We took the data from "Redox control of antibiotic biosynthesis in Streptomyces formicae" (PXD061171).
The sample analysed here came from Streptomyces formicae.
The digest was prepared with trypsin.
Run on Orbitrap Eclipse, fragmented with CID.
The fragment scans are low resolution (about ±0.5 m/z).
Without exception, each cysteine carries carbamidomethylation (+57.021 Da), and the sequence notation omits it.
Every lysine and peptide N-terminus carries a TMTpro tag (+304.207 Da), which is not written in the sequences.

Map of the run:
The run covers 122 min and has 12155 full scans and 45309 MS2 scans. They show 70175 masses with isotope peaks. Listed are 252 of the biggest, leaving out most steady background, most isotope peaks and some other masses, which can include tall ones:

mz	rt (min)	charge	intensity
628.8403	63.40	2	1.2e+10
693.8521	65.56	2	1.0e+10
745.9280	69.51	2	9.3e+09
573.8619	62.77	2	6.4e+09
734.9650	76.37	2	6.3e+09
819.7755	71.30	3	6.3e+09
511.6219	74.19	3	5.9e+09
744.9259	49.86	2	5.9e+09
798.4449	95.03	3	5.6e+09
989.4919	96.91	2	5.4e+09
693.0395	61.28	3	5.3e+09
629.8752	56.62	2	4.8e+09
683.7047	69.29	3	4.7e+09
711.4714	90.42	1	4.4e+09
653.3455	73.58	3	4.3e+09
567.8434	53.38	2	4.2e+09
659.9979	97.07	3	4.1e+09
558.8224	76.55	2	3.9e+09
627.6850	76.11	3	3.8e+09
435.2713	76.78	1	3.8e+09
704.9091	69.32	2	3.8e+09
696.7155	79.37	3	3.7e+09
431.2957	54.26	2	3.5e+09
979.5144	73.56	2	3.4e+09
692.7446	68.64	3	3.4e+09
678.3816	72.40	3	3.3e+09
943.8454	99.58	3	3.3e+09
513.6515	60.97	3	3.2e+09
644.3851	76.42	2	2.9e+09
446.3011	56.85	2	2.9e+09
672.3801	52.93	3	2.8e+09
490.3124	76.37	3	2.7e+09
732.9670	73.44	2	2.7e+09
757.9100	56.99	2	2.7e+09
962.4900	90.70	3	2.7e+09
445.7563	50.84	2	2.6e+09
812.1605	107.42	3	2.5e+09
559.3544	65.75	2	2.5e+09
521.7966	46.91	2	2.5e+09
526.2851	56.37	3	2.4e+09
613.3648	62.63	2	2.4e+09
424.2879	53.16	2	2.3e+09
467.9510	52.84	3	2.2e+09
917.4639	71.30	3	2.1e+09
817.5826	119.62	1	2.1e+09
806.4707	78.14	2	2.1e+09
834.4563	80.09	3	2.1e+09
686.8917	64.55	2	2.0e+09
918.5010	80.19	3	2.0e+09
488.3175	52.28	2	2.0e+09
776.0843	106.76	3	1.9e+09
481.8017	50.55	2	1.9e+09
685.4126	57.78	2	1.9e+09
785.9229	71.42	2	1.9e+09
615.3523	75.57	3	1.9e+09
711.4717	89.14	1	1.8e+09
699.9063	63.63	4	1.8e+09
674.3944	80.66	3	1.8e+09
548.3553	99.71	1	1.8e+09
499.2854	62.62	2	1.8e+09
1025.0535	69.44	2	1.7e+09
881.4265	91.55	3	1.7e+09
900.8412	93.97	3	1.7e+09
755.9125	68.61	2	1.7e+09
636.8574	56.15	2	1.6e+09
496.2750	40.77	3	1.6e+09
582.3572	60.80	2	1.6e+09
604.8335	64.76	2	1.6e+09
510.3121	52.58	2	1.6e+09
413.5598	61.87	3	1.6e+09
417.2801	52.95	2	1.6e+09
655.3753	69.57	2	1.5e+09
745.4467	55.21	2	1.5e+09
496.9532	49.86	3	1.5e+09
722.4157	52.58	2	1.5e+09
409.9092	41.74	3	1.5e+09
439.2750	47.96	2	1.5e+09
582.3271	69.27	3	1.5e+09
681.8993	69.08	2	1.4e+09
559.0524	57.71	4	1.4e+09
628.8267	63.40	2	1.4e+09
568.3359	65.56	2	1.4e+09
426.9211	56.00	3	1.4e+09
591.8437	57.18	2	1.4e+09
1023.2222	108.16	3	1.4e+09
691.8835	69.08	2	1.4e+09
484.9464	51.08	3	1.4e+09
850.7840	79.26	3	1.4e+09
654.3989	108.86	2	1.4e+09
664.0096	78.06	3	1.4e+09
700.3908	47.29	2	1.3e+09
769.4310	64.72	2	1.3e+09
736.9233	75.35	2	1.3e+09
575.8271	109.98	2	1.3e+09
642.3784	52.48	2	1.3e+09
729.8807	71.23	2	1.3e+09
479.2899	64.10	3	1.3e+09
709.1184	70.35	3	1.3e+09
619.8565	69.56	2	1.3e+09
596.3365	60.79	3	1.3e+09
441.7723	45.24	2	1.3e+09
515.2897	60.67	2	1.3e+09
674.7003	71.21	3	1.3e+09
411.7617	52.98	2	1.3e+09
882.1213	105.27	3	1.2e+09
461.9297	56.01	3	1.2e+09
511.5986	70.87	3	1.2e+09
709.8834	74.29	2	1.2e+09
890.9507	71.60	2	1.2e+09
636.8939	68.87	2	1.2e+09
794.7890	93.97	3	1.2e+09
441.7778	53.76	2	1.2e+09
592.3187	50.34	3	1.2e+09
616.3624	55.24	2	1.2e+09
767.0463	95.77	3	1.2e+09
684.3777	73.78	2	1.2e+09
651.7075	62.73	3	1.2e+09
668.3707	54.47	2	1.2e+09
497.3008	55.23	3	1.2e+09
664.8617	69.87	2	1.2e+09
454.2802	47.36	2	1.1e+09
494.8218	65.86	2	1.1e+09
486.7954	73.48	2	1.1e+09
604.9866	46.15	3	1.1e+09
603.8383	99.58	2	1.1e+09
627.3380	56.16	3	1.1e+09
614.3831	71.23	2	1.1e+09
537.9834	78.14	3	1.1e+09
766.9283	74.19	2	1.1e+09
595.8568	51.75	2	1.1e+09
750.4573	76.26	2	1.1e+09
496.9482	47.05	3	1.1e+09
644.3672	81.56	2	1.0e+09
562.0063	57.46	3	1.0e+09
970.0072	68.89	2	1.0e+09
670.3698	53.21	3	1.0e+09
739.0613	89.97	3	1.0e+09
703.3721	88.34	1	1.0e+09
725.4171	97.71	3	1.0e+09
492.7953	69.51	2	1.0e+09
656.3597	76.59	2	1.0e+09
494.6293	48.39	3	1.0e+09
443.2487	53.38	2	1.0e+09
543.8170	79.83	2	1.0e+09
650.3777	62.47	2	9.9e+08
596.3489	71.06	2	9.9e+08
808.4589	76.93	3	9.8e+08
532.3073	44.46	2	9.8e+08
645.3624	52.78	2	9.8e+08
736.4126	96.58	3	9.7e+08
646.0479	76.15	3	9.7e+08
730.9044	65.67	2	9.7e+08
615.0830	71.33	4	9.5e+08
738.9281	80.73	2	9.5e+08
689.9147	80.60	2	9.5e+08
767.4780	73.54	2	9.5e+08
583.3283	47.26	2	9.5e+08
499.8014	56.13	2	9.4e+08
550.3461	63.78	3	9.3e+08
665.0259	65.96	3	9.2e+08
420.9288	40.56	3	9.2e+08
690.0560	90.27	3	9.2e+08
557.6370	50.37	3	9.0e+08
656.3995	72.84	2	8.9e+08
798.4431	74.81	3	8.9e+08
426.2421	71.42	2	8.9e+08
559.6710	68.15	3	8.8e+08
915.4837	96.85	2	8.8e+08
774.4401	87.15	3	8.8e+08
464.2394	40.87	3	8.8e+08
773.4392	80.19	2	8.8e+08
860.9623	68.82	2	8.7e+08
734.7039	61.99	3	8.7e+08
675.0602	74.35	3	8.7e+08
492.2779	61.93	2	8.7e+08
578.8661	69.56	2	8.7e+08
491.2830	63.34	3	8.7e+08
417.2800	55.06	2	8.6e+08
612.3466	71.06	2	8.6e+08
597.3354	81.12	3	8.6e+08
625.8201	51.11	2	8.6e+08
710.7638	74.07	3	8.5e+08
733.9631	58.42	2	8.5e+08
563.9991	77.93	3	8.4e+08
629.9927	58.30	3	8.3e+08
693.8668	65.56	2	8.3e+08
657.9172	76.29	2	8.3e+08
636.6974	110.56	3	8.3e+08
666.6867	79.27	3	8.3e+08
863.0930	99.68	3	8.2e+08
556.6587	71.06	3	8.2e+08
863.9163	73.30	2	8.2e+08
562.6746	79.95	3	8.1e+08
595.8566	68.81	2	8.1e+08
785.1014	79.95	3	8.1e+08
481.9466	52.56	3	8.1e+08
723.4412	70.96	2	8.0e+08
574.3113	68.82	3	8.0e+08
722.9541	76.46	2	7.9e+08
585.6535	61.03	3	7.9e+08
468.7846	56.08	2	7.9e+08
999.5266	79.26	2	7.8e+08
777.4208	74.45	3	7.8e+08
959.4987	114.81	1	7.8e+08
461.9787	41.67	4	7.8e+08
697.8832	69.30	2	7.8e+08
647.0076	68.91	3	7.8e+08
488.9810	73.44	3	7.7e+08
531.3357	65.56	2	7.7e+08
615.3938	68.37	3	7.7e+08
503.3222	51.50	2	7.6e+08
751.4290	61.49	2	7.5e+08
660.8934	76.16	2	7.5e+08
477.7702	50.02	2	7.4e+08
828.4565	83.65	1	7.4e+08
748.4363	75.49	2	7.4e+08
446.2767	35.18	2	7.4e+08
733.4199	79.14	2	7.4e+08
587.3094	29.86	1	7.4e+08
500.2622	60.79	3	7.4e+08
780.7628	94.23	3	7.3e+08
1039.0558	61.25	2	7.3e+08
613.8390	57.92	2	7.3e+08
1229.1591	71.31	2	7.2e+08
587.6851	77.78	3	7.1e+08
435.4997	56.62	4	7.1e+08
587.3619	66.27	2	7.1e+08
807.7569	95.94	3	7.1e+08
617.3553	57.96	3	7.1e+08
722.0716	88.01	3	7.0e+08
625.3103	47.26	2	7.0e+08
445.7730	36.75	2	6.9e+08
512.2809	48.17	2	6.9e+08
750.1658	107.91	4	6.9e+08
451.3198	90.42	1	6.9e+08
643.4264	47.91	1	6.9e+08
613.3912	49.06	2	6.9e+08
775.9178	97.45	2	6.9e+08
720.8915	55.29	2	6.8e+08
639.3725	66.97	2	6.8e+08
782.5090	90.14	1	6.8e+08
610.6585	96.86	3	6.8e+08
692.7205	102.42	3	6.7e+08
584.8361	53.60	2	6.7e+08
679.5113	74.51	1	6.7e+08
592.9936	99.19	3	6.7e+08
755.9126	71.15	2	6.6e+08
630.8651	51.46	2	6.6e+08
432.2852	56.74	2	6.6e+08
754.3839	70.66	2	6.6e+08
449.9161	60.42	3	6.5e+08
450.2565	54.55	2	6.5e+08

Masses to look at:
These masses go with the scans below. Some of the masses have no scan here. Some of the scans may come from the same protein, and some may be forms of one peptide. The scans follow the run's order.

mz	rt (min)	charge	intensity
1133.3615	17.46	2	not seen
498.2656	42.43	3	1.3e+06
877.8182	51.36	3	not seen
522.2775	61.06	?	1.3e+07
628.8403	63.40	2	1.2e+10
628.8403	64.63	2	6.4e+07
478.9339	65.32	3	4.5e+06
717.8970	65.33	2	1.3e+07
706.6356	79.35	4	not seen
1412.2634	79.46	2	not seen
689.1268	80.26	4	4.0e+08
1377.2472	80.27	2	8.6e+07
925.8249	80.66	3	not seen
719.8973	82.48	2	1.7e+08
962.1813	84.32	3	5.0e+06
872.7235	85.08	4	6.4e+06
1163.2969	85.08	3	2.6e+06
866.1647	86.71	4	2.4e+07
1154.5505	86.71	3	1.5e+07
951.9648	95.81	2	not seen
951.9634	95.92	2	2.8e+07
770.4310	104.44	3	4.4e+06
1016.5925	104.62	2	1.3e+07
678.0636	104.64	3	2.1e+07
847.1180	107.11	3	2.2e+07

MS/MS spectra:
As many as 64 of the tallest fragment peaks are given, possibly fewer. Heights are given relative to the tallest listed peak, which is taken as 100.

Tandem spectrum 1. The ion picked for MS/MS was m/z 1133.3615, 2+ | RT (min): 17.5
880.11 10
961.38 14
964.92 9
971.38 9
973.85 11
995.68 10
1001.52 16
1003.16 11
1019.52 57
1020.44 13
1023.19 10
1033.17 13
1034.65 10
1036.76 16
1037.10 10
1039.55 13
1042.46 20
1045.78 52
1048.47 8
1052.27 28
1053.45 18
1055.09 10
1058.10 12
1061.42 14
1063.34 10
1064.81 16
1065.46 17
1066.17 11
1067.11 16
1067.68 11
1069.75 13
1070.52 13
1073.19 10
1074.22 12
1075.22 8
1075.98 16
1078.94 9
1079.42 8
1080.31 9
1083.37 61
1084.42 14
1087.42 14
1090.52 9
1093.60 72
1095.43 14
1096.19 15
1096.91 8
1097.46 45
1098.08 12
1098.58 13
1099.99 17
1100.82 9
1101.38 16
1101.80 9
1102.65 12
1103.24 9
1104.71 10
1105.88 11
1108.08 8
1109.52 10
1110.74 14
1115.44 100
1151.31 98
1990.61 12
First choice: no peptide assigned

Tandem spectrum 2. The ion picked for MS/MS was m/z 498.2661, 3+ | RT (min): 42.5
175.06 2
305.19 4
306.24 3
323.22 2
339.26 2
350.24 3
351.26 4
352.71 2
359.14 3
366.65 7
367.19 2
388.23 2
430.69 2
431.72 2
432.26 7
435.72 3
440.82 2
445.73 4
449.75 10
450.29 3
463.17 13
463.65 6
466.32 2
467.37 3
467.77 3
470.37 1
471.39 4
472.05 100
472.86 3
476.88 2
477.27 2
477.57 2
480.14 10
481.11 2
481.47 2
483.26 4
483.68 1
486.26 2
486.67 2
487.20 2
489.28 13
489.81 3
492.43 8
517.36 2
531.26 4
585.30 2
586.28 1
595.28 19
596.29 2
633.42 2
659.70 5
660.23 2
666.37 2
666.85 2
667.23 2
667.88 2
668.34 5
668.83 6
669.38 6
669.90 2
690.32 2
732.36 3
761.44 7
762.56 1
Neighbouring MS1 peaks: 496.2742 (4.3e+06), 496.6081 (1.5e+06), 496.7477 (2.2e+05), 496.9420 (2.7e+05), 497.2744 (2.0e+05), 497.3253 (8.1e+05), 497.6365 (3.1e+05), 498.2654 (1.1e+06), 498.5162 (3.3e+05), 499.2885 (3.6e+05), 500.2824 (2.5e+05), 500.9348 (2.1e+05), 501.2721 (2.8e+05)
First choice: TGGLGAHYGAER
P(correct): 99%
Protein: Phenylacetate-coenzyme A ligase (paaF, A0ABY3WY52)
Peaks accounted for:
ion	m/z
y4	432.26
y5	595.28
y6	732.36
y6++	366.65
y8++	430.69
b2	463.17
b4	633.42
b6	761.44
b7++	449.75
b8++	531.26
y5 M+1	596.29
b6 M+1	762.56

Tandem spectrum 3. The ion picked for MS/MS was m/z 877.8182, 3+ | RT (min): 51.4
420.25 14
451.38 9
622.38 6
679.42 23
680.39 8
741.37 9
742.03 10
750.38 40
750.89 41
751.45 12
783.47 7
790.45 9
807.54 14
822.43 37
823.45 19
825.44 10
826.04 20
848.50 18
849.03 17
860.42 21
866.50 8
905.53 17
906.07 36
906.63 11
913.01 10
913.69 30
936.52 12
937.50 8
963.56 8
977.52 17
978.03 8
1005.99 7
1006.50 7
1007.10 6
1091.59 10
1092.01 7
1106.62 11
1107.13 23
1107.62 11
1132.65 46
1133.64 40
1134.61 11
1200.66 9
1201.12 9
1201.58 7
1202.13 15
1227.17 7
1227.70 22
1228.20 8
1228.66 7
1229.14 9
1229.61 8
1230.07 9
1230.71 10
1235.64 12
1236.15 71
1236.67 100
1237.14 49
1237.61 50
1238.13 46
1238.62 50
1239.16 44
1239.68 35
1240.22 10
First choice: DSLSDTGSKPVEQGGNK
P(correct): 99%
Protein: Secreted protein (KY5_3131c, A0A291Q8X8)
Peaks accounted for:
ion	m/z
y1	451.38
y3	622.38
y4	679.42
y5	807.54
y6	936.52
y8	1132.65
y14++	1006.50
y16++	1106.62
b1	420.25
b5	822.43
b9++	750.89
b11++	848.50
b12++	913.01
b13++	977.52
b9-H2O++	741.37
y12++ or b6-H2O	905.53
y4 M+1	680.39
b5 M+1	823.45
y6 M+1	937.50
y8 M+1	1133.64

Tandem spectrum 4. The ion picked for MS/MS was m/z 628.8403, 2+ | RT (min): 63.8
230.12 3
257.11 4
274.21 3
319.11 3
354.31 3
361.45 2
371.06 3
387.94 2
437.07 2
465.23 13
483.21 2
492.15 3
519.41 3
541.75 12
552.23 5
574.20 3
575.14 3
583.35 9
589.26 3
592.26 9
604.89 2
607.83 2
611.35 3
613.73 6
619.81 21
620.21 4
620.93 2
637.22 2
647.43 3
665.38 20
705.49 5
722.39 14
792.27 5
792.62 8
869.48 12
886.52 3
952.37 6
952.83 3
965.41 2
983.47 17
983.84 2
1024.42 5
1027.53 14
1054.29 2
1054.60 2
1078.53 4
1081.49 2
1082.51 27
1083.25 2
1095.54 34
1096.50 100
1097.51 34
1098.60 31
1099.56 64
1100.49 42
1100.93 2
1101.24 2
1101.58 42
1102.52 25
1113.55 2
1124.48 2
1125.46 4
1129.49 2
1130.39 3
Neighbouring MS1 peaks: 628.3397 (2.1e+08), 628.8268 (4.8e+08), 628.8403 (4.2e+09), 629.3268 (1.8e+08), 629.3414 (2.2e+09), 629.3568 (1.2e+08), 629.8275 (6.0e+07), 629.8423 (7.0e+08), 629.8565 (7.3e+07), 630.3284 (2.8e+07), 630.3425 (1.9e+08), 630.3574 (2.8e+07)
First choice: CSLGFNVR
P(correct): 99%
Protein: Serine protease (KY5_1625c, A0A291Q580)
Peaks accounted for:
ion	m/z
y2	274.21
y5	592.26
y6	705.49
b1	465.23
b2	552.23
b3	665.38
b4	722.39
b5	869.48
b6	983.47
b7	1082.51
y2-NH3	257.11
b3-H2O	647.43
b6-H2O	965.41
a7	1054.60
parent-H2O++	619.81

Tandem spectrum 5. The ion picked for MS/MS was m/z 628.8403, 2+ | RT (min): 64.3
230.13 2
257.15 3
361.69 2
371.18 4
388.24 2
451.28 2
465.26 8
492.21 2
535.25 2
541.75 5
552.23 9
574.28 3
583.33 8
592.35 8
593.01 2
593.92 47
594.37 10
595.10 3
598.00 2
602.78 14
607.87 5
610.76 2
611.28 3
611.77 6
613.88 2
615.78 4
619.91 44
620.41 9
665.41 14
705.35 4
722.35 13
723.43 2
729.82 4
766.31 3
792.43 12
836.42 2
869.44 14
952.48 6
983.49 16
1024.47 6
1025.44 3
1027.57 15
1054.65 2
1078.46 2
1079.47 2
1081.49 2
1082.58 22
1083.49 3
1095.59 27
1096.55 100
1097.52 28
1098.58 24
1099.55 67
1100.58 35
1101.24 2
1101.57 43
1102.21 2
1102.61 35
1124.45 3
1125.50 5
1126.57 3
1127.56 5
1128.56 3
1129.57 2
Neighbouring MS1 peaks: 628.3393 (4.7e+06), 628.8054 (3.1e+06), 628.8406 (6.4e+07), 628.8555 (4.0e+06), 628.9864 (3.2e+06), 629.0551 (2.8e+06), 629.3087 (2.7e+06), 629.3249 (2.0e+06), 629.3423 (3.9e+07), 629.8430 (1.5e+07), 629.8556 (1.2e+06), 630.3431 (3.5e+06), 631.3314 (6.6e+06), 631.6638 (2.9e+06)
Same precursor as scan 4. The peaks in common include scan 4's b1, b2, b3, b4, b5, b6, b7 and y5.
First choice: CSLGFNVR
P(correct): 99%
Protein: Serine protease (KY5_1625c, A0A291Q580)
Peaks accounted for:
ion	m/z
y3	388.24
y4	535.25
y5	592.35
y7	792.43
b1	465.26
b2	552.23
b3	665.41
b4	722.35
b5	869.44
b6	983.49
b7	1082.58
y2-NH3	257.15
y3-NH3	371.18
y5-H2O	574.28
parent-H2O++	619.91
b4 M+1	723.43
b7 M+1	1083.49

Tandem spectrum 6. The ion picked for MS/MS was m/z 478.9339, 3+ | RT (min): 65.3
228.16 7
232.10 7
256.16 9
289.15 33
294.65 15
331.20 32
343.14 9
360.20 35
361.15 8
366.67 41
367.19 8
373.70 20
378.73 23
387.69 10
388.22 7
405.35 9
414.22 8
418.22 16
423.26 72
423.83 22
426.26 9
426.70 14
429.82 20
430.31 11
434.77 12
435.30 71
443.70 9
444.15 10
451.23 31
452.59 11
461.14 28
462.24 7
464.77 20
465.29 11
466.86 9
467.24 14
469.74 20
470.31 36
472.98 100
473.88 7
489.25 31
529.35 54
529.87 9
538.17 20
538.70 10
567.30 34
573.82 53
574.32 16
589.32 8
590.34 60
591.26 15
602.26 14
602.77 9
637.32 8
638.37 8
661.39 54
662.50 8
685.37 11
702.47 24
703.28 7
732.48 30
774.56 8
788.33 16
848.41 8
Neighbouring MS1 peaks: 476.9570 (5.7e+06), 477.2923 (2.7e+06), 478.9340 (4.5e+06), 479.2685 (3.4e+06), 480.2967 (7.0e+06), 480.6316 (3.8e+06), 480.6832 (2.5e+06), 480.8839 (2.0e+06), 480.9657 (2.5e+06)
First choice: DVAAALTEAGGR
P(correct): 99%
Protein: D-beta-hydroxybutyrate dehydrogenase (KY5_0917c, A0A291Q372)
Peaks accounted for:
ion	m/z
y2	232.10
y3	289.15
y4	360.20
y5	489.25
y8	774.56
y8++	387.69
b4	661.39
b5	732.48
b9++	573.82
b10++	602.26
y7-H2O	685.37
b7-H2O++	464.77
b8-H2O++	529.35
y4-NH3 or y7-H2O++	343.14
y9++ or b6++	423.26
y6 or b3	590.34
parent-H2O+++	472.98
y4 M+1	361.15
b4 M+1	662.50

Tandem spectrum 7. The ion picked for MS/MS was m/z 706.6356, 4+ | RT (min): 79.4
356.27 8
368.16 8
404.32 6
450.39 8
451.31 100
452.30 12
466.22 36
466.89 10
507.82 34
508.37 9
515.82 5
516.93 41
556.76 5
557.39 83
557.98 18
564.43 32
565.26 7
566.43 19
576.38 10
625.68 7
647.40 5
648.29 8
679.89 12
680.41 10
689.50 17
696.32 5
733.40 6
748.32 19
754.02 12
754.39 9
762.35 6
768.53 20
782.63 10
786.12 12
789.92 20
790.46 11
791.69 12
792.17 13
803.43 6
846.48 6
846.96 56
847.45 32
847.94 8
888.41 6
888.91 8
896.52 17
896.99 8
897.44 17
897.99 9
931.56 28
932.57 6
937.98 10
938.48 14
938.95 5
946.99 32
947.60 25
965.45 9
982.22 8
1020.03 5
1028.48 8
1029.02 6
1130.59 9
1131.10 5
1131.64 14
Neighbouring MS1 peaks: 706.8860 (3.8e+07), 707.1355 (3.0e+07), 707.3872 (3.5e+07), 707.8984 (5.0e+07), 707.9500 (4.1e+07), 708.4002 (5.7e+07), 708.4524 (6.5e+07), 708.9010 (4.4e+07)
First choice: VTALNQTVNYGGGDVVYGM(ox)IK
P(correct): 99%
Protein: Serine protease (KY5_1625c, A0A291Q580)
Peaks accounted for:
ion	m/z
y1	451.31
y2	564.43
y3++	356.27
y4	768.53
y6++	515.82
y10++	679.89
y12++	789.92
y13++	846.96
y14++	896.52
b1	404.32
b3	576.38
b4	689.50
b5	803.43
b7++	516.93
b8	1131.64
b11++	733.40
b15++	897.44
b17++	1028.48
b19++	1130.59
y5++ or b6++	466.22
y5 or b6	931.56
b16-H2O++ or y15-H2O++	937.98
y15++ or b16++	946.99
y1 M+1	452.30
y2 M+1	565.26

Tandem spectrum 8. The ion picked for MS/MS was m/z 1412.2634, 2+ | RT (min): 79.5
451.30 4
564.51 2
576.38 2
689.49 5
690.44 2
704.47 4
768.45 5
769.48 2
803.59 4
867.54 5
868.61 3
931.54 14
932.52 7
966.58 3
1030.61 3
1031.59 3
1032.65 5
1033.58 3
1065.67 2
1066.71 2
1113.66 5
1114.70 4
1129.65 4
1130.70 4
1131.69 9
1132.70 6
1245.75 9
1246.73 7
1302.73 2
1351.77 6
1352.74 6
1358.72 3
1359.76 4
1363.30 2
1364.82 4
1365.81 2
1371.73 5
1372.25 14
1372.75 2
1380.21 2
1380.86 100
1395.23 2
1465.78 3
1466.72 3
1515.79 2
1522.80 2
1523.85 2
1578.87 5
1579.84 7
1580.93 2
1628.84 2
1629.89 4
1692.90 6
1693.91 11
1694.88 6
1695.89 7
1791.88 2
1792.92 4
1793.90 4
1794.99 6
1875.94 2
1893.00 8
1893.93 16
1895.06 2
Same neutral mass as scan 7, in a different charge state and at about the same time. Recurring here: that scan's b3, b4, b5, b8, y1, y2 and y4.
First choice: VTALNQTVNYGGGDVVYGM(ox)IK
P(correct): 99%
Protein: Serine protease (KY5_1625c, A0A291Q580)
Peaks accounted for:
ion	m/z
y1	451.30
y2	564.51
y4	768.45
y6	1030.61
y7	1129.65
y10	1358.72
y12	1578.87
y13	1692.90
y14	1791.88
b3	576.38
b4	689.49
b5	803.59
b7	1032.65
b8	1131.69
b9	1245.75
b11	1465.78
b12	1522.80
b13	1579.84
b14	1694.88
b8-H2O	1113.66
a10	1380.86
y5 or b6	931.54
b4 M+1	690.44
y4 M+1	769.48
b7 M+1	1033.58
y7 M+1	1130.70
b8 M+1	1132.70
b9 M+1	1246.73
b11 M+1	1466.72
b12 M+1	1523.85
b13 M+1	1580.93
b14 M+1	1695.89

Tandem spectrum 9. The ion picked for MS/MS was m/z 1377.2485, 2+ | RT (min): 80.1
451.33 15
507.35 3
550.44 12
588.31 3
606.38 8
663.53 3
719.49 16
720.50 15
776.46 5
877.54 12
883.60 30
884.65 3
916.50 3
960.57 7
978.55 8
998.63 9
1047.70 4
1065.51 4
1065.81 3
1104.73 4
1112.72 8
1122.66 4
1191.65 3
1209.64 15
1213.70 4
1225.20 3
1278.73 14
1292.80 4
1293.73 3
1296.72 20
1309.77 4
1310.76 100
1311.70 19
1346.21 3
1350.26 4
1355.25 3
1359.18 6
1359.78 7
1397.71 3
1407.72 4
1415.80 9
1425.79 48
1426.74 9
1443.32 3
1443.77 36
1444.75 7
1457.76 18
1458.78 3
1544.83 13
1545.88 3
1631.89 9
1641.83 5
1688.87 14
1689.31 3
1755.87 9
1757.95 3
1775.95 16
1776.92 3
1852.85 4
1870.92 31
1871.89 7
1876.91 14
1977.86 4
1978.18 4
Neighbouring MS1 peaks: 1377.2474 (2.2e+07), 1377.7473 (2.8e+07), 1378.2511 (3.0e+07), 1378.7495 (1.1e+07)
First choice: TTVLGTTSGSSFPTNDYGIVK
P(correct): 99%
Protein: Serine protease (KY5_1625c, A0A291Q580)
Peaks accounted for:
ion	m/z
y1	451.33
y2	550.44
y3	663.53
y4	720.50
y5	883.60
y6	998.63
y7	1112.72
y8	1213.70
y9	1310.76
y10	1457.76
y11	1544.83
y12	1631.89
y13	1688.87
y14	1775.95
y15	1876.91
b2	507.35
b3	606.38
b4	719.49
b5	776.46
b6	877.54
b7	978.55
b9	1122.66
b10	1209.64
b11	1296.72
b12	1443.77
b14	1641.83
b15	1755.87
b16	1870.92
y9-H2O	1292.80
y14-H2O	1757.95
b3-H2O	588.31
b7-H2O	960.57
b8-H2O	1047.70
b9-H2O	1104.73
b10-H2O	1191.65
b11-H2O	1278.73
b12-H2O	1425.79
b16-H2O	1852.85
a12	1415.80
y5 M+1	884.65
y9 M+1	1311.70
b12-H2O M+1	1426.74
b12 M+1	1444.75
y10 M+1	1458.78
y11 M+1	1545.88
y14 M+1	1776.92
b16 M+1	1871.89

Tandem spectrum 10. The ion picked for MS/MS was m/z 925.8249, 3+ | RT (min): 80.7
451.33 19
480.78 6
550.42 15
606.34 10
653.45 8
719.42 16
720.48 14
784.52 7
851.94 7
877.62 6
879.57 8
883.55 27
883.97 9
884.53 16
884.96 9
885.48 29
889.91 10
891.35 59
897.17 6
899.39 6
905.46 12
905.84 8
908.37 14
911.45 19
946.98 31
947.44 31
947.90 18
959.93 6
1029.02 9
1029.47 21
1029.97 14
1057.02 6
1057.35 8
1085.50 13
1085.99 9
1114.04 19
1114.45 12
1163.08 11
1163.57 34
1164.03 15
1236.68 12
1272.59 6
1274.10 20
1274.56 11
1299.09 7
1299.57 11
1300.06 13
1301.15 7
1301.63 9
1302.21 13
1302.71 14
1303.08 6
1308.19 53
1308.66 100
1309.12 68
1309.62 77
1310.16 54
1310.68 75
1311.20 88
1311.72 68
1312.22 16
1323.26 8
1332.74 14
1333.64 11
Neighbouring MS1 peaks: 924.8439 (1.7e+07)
First choice: TTVLGTTSGSSFPTNDYGIVK and a sodium ion in place of a proton (+21.982 Da), position not fixed by the fragments
P(correct): 40%
Protein: Serine protease (KY5_1625c, A0A291Q580), if the peptide is right
Peaks accounted for:
ion	m/z
y1	451.33
y2	550.42
y5	883.55
y9	1332.74
y14++	899.39
y17++	1029.47
y18++	1085.50
b3	606.34
b4	719.42
b6	877.62
b16++	946.98
b18++	1057.35
b19++	1114.04
b20++	1163.57
y9 M+1	1333.64

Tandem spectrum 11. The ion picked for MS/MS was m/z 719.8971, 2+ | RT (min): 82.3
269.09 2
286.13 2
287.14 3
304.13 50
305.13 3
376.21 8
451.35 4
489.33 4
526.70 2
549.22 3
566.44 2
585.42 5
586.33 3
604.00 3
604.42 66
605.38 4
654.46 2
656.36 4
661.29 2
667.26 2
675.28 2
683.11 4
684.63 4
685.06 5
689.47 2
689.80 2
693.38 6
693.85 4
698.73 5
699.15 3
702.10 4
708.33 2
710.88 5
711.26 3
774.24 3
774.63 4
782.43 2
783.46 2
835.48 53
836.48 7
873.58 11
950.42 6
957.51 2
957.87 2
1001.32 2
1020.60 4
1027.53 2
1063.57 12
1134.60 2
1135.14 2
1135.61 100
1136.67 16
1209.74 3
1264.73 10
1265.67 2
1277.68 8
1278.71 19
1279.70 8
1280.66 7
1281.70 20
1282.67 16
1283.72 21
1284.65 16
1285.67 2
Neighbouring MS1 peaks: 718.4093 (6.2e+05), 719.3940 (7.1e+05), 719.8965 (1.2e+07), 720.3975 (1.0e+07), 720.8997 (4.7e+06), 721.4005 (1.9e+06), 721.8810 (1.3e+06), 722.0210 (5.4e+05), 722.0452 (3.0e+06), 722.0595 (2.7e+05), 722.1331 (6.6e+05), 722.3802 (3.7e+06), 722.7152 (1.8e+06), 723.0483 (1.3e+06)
First choice: ALDIGVFDER
P(correct): 99%
Protein: Putative secreted protein (KY5_3505, A0A291QAL8)
Peaks accounted for:
ion	m/z
y2	304.13
y7	835.48
y8	950.42
y9	1063.57
b1	376.21
b2	489.33
b3	604.42
b5	774.63
b6	873.58
b7	1020.60
b8	1135.61
b9	1264.73
y2-NH3	287.14
y4-NH3	549.22
a4	689.47
parent-H2O++	710.88
b3 M+1	605.38
y7 M+1	836.48
b8 M+1	1136.67
b9 M+1	1265.67

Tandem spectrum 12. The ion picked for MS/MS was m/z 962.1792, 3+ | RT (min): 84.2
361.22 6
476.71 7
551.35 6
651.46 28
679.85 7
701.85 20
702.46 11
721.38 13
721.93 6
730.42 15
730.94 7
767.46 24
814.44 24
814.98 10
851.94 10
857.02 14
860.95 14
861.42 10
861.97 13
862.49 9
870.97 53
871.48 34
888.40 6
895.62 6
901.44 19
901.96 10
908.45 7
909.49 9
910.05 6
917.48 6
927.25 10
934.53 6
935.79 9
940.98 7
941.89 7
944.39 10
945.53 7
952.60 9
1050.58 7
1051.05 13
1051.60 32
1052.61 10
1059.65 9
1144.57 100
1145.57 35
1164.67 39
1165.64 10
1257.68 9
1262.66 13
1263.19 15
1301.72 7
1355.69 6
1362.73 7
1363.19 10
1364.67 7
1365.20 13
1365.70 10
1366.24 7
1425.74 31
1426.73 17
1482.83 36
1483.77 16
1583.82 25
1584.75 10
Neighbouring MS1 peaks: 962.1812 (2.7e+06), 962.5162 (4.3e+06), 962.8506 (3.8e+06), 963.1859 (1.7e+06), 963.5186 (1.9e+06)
First choice: FVTDQGVLHTGPALPASGAGTLEWR
P(correct): 99%
Protein: Putative secreted protein (KY5_3505, A0A291QAL8)
Peaks accounted for:
ion	m/z
y2	361.22
y11	1144.57
y12	1257.68
y14	1425.74
y15	1482.83
y16	1583.82
y17++	860.95
y18++	917.48
y21++	1059.65
b2	551.35
b4	767.46
b5	895.62
b6	952.60
b7	1051.60
b8	1164.67
b9	1301.72
b9++	651.46
b10++	701.85
b11++	730.42
b14++	870.97
b23++	1262.66
b24++	1355.69
y17-H2O++	851.94
y18-H2O++	908.45
y21-H2O++	1050.58
b6-H2O	934.53
b13++ or y7-H2O	814.44
b7 M+1	1052.61
y11 M+1	1145.57
b8 M+1	1165.64
y14 M+1	1426.73
y15 M+1	1483.77
y16 M+1	1584.75

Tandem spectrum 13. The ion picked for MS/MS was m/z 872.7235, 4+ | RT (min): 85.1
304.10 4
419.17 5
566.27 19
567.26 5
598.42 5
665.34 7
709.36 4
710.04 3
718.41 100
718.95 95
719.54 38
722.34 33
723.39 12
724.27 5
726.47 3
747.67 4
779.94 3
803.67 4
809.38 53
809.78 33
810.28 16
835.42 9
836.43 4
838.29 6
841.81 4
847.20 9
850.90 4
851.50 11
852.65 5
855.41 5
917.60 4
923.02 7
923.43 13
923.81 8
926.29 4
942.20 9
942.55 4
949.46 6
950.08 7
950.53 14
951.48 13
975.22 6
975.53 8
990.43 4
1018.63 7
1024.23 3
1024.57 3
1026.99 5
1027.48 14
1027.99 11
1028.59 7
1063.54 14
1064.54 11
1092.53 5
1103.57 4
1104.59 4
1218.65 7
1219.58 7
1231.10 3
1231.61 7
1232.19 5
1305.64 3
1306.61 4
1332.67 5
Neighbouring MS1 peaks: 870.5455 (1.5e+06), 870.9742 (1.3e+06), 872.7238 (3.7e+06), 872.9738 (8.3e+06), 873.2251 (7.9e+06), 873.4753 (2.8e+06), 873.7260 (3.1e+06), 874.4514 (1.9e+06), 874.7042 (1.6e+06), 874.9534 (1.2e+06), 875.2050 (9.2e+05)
Compared with scan 11, the neutral mass is about 2049.09 Da heavier. The peaks in common include that scan's y2, y7, y8 and y9.
First choice: VAYTYTKPPVPAGTQGNALDIGVFDER
P(correct): 99%
Protein: Putative secreted protein (KY5_3505, A0A291QAL8)
Peaks accounted for:
ion	m/z
y2	304.10
y3	419.17
y4	566.27
y5	665.34
y6	722.34
y7	835.42
y8	950.53
y9	1063.54
y12	1305.64
y20++	1027.48
b7++	718.41
b14++	1027.99
y11-NH3	1231.61
a6	975.53
y4 M+1	567.26
y6 M+1	723.39
y7 M+1	836.43
y9 M+1	1064.54

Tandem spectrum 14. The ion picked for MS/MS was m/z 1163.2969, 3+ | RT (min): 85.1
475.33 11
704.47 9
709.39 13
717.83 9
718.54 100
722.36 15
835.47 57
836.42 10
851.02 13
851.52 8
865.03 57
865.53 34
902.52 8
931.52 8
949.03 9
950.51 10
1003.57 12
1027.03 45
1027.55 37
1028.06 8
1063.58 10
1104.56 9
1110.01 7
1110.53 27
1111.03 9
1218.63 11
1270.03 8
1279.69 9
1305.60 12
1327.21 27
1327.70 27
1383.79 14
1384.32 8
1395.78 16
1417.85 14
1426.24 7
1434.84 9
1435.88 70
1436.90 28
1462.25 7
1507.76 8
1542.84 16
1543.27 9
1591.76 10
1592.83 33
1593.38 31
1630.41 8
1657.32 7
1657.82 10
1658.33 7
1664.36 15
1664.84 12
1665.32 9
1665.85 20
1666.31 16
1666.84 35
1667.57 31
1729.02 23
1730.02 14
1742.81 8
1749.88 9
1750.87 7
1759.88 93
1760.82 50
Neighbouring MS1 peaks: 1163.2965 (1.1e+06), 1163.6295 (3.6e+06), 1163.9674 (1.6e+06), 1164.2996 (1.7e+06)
Same neutral mass as scan 13, in a different charge state and at about the same time. Shared peaks include that scan's b7++, y6, y7, y8, y9, y12 and y20++.
First choice: VAYTYTKPPVPAGTQGNALDIGVFDER
P(correct): 99%
Protein: Putative secreted protein (KY5_3505, A0A291QAL8)
Peaks accounted for:
ion	m/z
y6	722.36
y7	835.47
y8	950.51
y9	1063.58
y12	1305.60
y13++	717.83
y15	1591.76
y17	1759.88
y20++	1027.03
y24++	1426.24
y25++	1507.76
y26++	1542.84
b2	475.33
b5	902.52
b6	1003.57
b7	1435.88
b7++	718.54
b10	1729.02
b10++	865.03
b12++	949.03
b19++	1270.03
b20++	1327.70
b21++	1383.79
b23++	1462.25
b25++	1592.83
b26++	1657.82
y17-NH3	1742.81
b7-H2O	1417.85
y7 M+1	836.42
b7 M+1	1436.90
b10 M+1	1730.02
y17 M+1	1760.82

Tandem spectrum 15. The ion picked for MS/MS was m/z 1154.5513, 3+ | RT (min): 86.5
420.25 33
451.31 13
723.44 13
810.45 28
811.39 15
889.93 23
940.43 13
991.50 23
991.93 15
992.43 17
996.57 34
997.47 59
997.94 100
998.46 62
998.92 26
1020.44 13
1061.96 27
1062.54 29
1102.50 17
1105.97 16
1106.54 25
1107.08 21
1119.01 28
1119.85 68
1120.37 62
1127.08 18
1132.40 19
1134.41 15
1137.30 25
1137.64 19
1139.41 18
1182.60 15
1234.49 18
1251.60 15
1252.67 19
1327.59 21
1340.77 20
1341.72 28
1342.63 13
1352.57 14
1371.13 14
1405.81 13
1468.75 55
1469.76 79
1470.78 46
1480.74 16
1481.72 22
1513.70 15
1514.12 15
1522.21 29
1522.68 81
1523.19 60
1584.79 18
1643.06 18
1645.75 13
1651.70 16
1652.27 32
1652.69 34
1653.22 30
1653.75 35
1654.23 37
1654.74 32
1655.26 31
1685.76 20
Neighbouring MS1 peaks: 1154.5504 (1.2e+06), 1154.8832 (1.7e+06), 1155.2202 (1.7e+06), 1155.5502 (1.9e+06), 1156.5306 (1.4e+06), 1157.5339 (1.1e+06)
First choice: N(deam)GSTYYFLTAGHCTDGAGTWWSNSAK
P(correct): 80%
Protein: Serine protease (KY5_1625c, A0A291Q580), if the peptide is right
Peaks accounted for:
ion	m/z
y1	451.31
y4	723.44
y5	810.45
y6	996.57
y7	1182.60
y9	1340.77
y11	1468.75
y15++	991.93
y16++	1020.44
y18++	1105.97
b1	420.25
b8	1251.60
b9	1352.57
b11	1480.74
b14++	940.43
b15++	997.94
b17++	1061.96
b10-H2O	1405.81

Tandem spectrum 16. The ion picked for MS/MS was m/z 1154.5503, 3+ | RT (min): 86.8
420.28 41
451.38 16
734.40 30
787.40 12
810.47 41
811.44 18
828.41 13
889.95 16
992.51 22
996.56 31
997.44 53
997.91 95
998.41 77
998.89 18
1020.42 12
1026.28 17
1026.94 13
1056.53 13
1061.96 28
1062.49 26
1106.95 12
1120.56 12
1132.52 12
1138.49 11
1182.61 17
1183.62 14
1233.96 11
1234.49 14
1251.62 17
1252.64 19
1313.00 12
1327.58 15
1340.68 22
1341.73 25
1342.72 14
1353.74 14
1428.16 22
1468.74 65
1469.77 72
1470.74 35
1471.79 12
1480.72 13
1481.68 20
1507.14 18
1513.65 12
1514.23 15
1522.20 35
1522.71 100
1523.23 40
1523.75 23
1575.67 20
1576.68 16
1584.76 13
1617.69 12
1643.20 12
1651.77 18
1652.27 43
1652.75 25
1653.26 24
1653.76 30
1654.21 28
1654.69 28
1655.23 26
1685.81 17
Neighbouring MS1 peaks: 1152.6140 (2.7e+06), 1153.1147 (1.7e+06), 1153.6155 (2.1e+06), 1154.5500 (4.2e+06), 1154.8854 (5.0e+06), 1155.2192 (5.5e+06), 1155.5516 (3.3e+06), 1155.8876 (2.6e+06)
First choice: N(deam)GSTYYFLTAGHCTDGAGTWWSNSAK
P(correct): 85%
Protein: Serine protease (KY5_1625c, A0A291Q580)
Peaks accounted for:
ion	m/z
y1	451.38
y5	810.47
y6	996.56
y7	1182.61
y9	1340.68
y11	1468.74
y16++	1020.42
y25++	1522.20
b1	420.28
b5	828.41
b7	1138.49
b8	1251.62
b11	1480.72
b12	1617.69
b15++	997.91
b16++	1026.28
b17++	1061.96
b20++	1233.96
b7-H2O	1120.56
y5 M+1	811.44
y7 M+1	1183.62
y11 M+1	1469.77

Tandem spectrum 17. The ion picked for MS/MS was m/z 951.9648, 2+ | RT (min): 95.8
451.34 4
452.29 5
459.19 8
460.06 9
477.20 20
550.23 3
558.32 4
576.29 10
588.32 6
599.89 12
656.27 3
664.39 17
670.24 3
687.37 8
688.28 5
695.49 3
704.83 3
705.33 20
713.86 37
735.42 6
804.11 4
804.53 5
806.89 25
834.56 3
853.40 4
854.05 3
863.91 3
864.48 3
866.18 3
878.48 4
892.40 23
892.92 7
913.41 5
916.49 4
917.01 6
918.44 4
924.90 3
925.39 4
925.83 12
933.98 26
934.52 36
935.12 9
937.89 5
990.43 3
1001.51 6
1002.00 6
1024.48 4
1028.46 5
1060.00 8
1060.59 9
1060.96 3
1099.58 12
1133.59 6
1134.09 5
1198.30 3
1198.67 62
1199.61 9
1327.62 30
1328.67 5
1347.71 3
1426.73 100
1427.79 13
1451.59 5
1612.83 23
First choice: FGFGEADAVEVWNGT
P(correct): 99%
Protein: Putative secreted protein (KY5_3505, A0A291QAL8)
Peaks accounted for:
ion	m/z
y4	477.20
y5	576.29
y6	705.33
y7	804.53
y9	990.43
y14	1451.59
b1	452.29
b3	656.27
b6	913.41
b7	1028.46
b8	1099.58
b9	1198.67
b10	1327.62
b11	1426.73
b12	1612.83
y4-H2O	459.19
y5-H2O	558.32
y6-H2O	687.37
b4-H2O	695.49
b9 M+1	1199.61
b10 M+1	1328.67
b11 M+1	1427.79

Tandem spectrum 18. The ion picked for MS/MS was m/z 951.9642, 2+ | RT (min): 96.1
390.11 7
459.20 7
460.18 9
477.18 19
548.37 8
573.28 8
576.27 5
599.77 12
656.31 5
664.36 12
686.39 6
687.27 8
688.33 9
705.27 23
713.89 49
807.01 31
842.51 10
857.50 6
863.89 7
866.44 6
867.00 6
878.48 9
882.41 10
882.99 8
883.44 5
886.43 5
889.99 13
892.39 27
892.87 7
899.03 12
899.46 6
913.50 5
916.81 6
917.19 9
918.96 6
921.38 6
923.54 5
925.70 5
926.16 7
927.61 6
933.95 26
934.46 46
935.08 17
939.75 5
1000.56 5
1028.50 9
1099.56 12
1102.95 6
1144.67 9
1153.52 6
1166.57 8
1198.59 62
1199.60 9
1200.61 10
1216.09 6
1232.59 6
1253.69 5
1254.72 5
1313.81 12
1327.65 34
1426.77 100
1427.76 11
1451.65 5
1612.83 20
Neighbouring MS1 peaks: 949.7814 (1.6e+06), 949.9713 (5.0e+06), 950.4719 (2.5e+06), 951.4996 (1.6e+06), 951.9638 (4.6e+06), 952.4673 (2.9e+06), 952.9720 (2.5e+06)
Same precursor as scan 17 and at about the same time. The peaks in common include scan 17's b9, b10, b11, b12, y4, y5, y6 and y14.
First choice: FGFGEADAVEVWNGT
P(correct): 99%
Protein: Putative secreted protein (KY5_3505, A0A291QAL8)
Peaks accounted for:
ion	m/z
y4	477.18
y5	576.27
y6	705.27
y14	1451.65
b3	656.31
b5	842.51
b6	913.50
b7	1028.50
b8	1099.56
b9	1198.59
b10	1327.65
b11	1426.77
b12	1612.83
y4-H2O	459.20
y4-NH3	460.18
y6-H2O	687.27
y6-NH3	688.33
y8-H2O	857.50
a7	1000.56
b9 M+1	1199.60
b11 M+1	1427.76

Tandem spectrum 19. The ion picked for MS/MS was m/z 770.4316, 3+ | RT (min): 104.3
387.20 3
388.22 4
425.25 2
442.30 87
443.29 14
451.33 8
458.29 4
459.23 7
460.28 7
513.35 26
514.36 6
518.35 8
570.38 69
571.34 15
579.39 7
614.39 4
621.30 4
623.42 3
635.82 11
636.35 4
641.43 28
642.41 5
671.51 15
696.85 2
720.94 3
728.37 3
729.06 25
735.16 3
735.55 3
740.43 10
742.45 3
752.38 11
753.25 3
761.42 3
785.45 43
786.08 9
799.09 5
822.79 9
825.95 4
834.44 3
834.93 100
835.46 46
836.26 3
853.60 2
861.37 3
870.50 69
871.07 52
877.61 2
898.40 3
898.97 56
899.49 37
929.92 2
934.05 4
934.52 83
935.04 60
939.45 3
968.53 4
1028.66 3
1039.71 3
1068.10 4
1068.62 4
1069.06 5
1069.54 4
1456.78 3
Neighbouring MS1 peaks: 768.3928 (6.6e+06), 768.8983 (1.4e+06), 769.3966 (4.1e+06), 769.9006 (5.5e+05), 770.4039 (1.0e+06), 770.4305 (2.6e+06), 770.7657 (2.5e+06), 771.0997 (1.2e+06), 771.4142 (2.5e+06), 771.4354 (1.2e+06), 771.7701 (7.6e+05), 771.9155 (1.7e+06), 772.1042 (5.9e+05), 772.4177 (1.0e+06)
First choice: GGVGPGGIEELADLVAGAPGLR
P(correct): 99%
Protein: Pyridoxal phosphate homeostasis protein (KY5_2060c, A0A291Q6A5)
Peaks accounted for:
ion	m/z
y4	442.30
y5	513.35
y6	570.38
y7	641.43
y8	740.43
y9	853.60
y10	968.53
y11	1039.71
b3	518.35
b9	1028.66
b11++	635.82
b12++	671.51
b13	1456.78
b13++	729.06
b14++	785.45
b15++	834.93
b16++	870.50
b17++	898.97
b18++	934.52
b21++	1068.10
y4-NH3	425.25
y7-H2O	623.42
b15-H2O++	825.95
y4 M+1	443.29
y5 M+1	514.36
y6 M+1	571.34
y7 M+1	642.41

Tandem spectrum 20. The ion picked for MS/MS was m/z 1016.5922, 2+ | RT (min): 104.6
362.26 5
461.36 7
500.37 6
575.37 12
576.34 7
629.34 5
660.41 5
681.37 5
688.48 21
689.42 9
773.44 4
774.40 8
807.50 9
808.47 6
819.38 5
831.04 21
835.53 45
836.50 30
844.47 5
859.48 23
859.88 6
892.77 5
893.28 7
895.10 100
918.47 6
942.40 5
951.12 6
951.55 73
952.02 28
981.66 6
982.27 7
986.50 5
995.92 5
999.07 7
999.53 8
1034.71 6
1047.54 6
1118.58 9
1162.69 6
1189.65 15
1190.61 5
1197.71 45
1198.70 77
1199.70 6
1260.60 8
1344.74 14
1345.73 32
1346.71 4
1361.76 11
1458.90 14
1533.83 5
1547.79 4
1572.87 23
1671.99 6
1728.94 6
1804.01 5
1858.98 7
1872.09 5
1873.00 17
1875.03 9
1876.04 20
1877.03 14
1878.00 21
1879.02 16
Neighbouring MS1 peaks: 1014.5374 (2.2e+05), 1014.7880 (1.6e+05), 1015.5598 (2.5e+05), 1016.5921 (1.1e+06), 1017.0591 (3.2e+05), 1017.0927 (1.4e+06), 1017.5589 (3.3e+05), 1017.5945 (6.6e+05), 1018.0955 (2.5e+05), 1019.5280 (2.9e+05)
First choice: GVNLFPTQIEEIVLR
P(correct): 90%
Protein: Phenylacetate-coenzyme A ligase (paaF, A0ABY3WY52)
Peaks accounted for:
ion	m/z
y4	500.37
y5	629.34
y8	999.53
y10	1197.71
y11	1344.74
b1	362.26
b2	461.36
b3	575.37
b4	688.48
b5	835.53
y8-H2O	981.66
a4	660.41
a5	807.50
b4 M+1	689.42
b5 M+1	836.50

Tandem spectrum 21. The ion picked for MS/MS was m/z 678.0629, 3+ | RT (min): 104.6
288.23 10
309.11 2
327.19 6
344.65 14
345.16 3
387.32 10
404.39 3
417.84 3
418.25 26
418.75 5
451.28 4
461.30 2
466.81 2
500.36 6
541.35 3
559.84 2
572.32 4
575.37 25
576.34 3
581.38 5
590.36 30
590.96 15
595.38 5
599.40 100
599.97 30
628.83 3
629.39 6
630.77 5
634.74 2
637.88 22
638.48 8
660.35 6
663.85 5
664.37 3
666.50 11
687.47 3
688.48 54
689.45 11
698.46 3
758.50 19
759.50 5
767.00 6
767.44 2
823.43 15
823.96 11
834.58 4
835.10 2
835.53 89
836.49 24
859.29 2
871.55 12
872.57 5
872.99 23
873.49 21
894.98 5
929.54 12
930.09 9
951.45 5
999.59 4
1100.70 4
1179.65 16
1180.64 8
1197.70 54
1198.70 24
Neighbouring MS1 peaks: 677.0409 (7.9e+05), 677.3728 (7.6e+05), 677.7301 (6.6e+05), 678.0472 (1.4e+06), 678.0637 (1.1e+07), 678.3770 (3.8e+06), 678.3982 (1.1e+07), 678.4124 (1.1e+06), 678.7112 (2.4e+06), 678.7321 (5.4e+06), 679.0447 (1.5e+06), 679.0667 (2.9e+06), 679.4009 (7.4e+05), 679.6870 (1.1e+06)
Same neutral mass as scan 20, at another charge and at about the same time. Shared peaks include that scan's b2, b3, b4, b5, y5, y8 and y10.
First choice: GVNLFPTQIEEIVLR
P(correct): 99%
Protein: Phenylacetate-coenzyme A ligase (paaF, A0ABY3WY52)
Peaks accounted for:
ion	m/z
y2	288.23
y3	387.32
y5	629.39
y6	758.50
y7	871.55
y8	999.59
y9	1100.70
y10	1197.70
y10++	599.40
b2	461.30
b3	575.37
b4	688.48
b5	835.53
b5++	418.25
b8++	581.38
b9++	637.88
b11++	767.00
b12++	823.43
b13++	872.99
b14++	929.54
y10-H2O++	590.36
b8-H2O++	572.32
b3 M+1	576.34
b4 M+1	689.45
y6 M+1	759.50
b5 M+1	836.49
y7 M+1	872.57
y10 M+1	1198.70

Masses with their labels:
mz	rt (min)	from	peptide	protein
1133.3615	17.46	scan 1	unknown	-
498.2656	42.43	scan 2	TGGLGAHYGAER	paaF
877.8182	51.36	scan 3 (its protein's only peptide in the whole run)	DSLSDTGSKPVEQGGNK	Secreted protein (A0A291Q8X8) (rests on one peptide)
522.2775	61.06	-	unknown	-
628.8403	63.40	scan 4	CSLGFNVR	Serine protease (A0A291Q580)
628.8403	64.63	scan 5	CSLGFNVR	Serine protease (A0A291Q580)
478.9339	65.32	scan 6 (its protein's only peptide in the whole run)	DVAAALTEAGGR	D-beta-hydroxybutyrate dehydrogenase (A0A291Q372) (rests on one peptide)
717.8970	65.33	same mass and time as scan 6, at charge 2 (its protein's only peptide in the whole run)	DVAAALTEAGGR	D-beta-hydroxybutyrate dehydrogenase (A0A291Q372) (rests on one peptide)
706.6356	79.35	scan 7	VTALNQTVNYGGGDVVYGM(ox)IK	Serine protease (A0A291Q580)
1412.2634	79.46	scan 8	VTALNQTVNYGGGDVVYGM(ox)IK	Serine protease (A0A291Q580)
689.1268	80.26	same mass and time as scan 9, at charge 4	TTVLGTTSGSSFPTNDYGIVK	Serine protease (A0A291Q580)
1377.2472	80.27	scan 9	TTVLGTTSGSSFPTNDYGIVK	Serine protease (A0A291Q580)
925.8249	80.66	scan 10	TTVLGTTSGSSFPTNDYGIVK with a sodium ion in place of a proton (+21.982 Da); the site is not settled (only a guess)	Serine protease (A0A291Q580), if the peptide is right
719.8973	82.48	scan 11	ALDIGVFDER	Putative secreted protein (A0A291QAL8)
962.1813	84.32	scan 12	FVTDQGVLHTGPALPASGAGTLEWR	Putative secreted protein (A0A291QAL8)
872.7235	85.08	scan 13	VAYTYTKPPVPAGTQGNALDIGVFDER	Putative secreted protein (A0A291QAL8)
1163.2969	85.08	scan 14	VAYTYTKPPVPAGTQGNALDIGVFDER	Putative secreted protein (A0A291QAL8)
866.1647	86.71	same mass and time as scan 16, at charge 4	N(deam)GSTYYFLTAGHCTDGAGTWWSNSAK	Serine protease (A0A291Q580)
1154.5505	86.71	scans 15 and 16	N(deam)GSTYYFLTAGHCTDGAGTWWSNSAK	Serine protease (A0A291Q580)
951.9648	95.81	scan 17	FGFGEADAVEVWNGT	Putative secreted protein (A0A291QAL8)
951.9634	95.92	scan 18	FGFGEADAVEVWNGT	Putative secreted protein (A0A291QAL8)
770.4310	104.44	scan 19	GGVGPGGIEELADLVAGAPGLR	Pyridoxal phosphate homeostasis protein (A0A291Q6A5)
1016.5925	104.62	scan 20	GVNLFPTQIEEIVLR	paaF
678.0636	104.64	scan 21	GVNLFPTQIEEIVLR	paaF
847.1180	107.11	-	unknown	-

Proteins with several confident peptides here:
- Scans 2, 20 and 21: 2 peptides of Phenylacetate-coenzyme A ligase (paaF, A0ABY3WY52). These scans cover residues 140-151 and 333-347 of its 431 residues.
- Scans 4, 5, 7, 8, 9 and 16: 4 peptides of Serine protease (KY5_1625c, A0A291Q580). These scans cover residues 129-183 and 226-246 of its 300 residues. Scans 10 and 15 may belong here too.
- Scans 11, 12, 13, 14, 17 and 18: 4 peptides of Putative secreted protein (KY5_3505, A0A291QAL8). These scans cover residues 98-124, 334-348 and 468-492 of its 530 residues.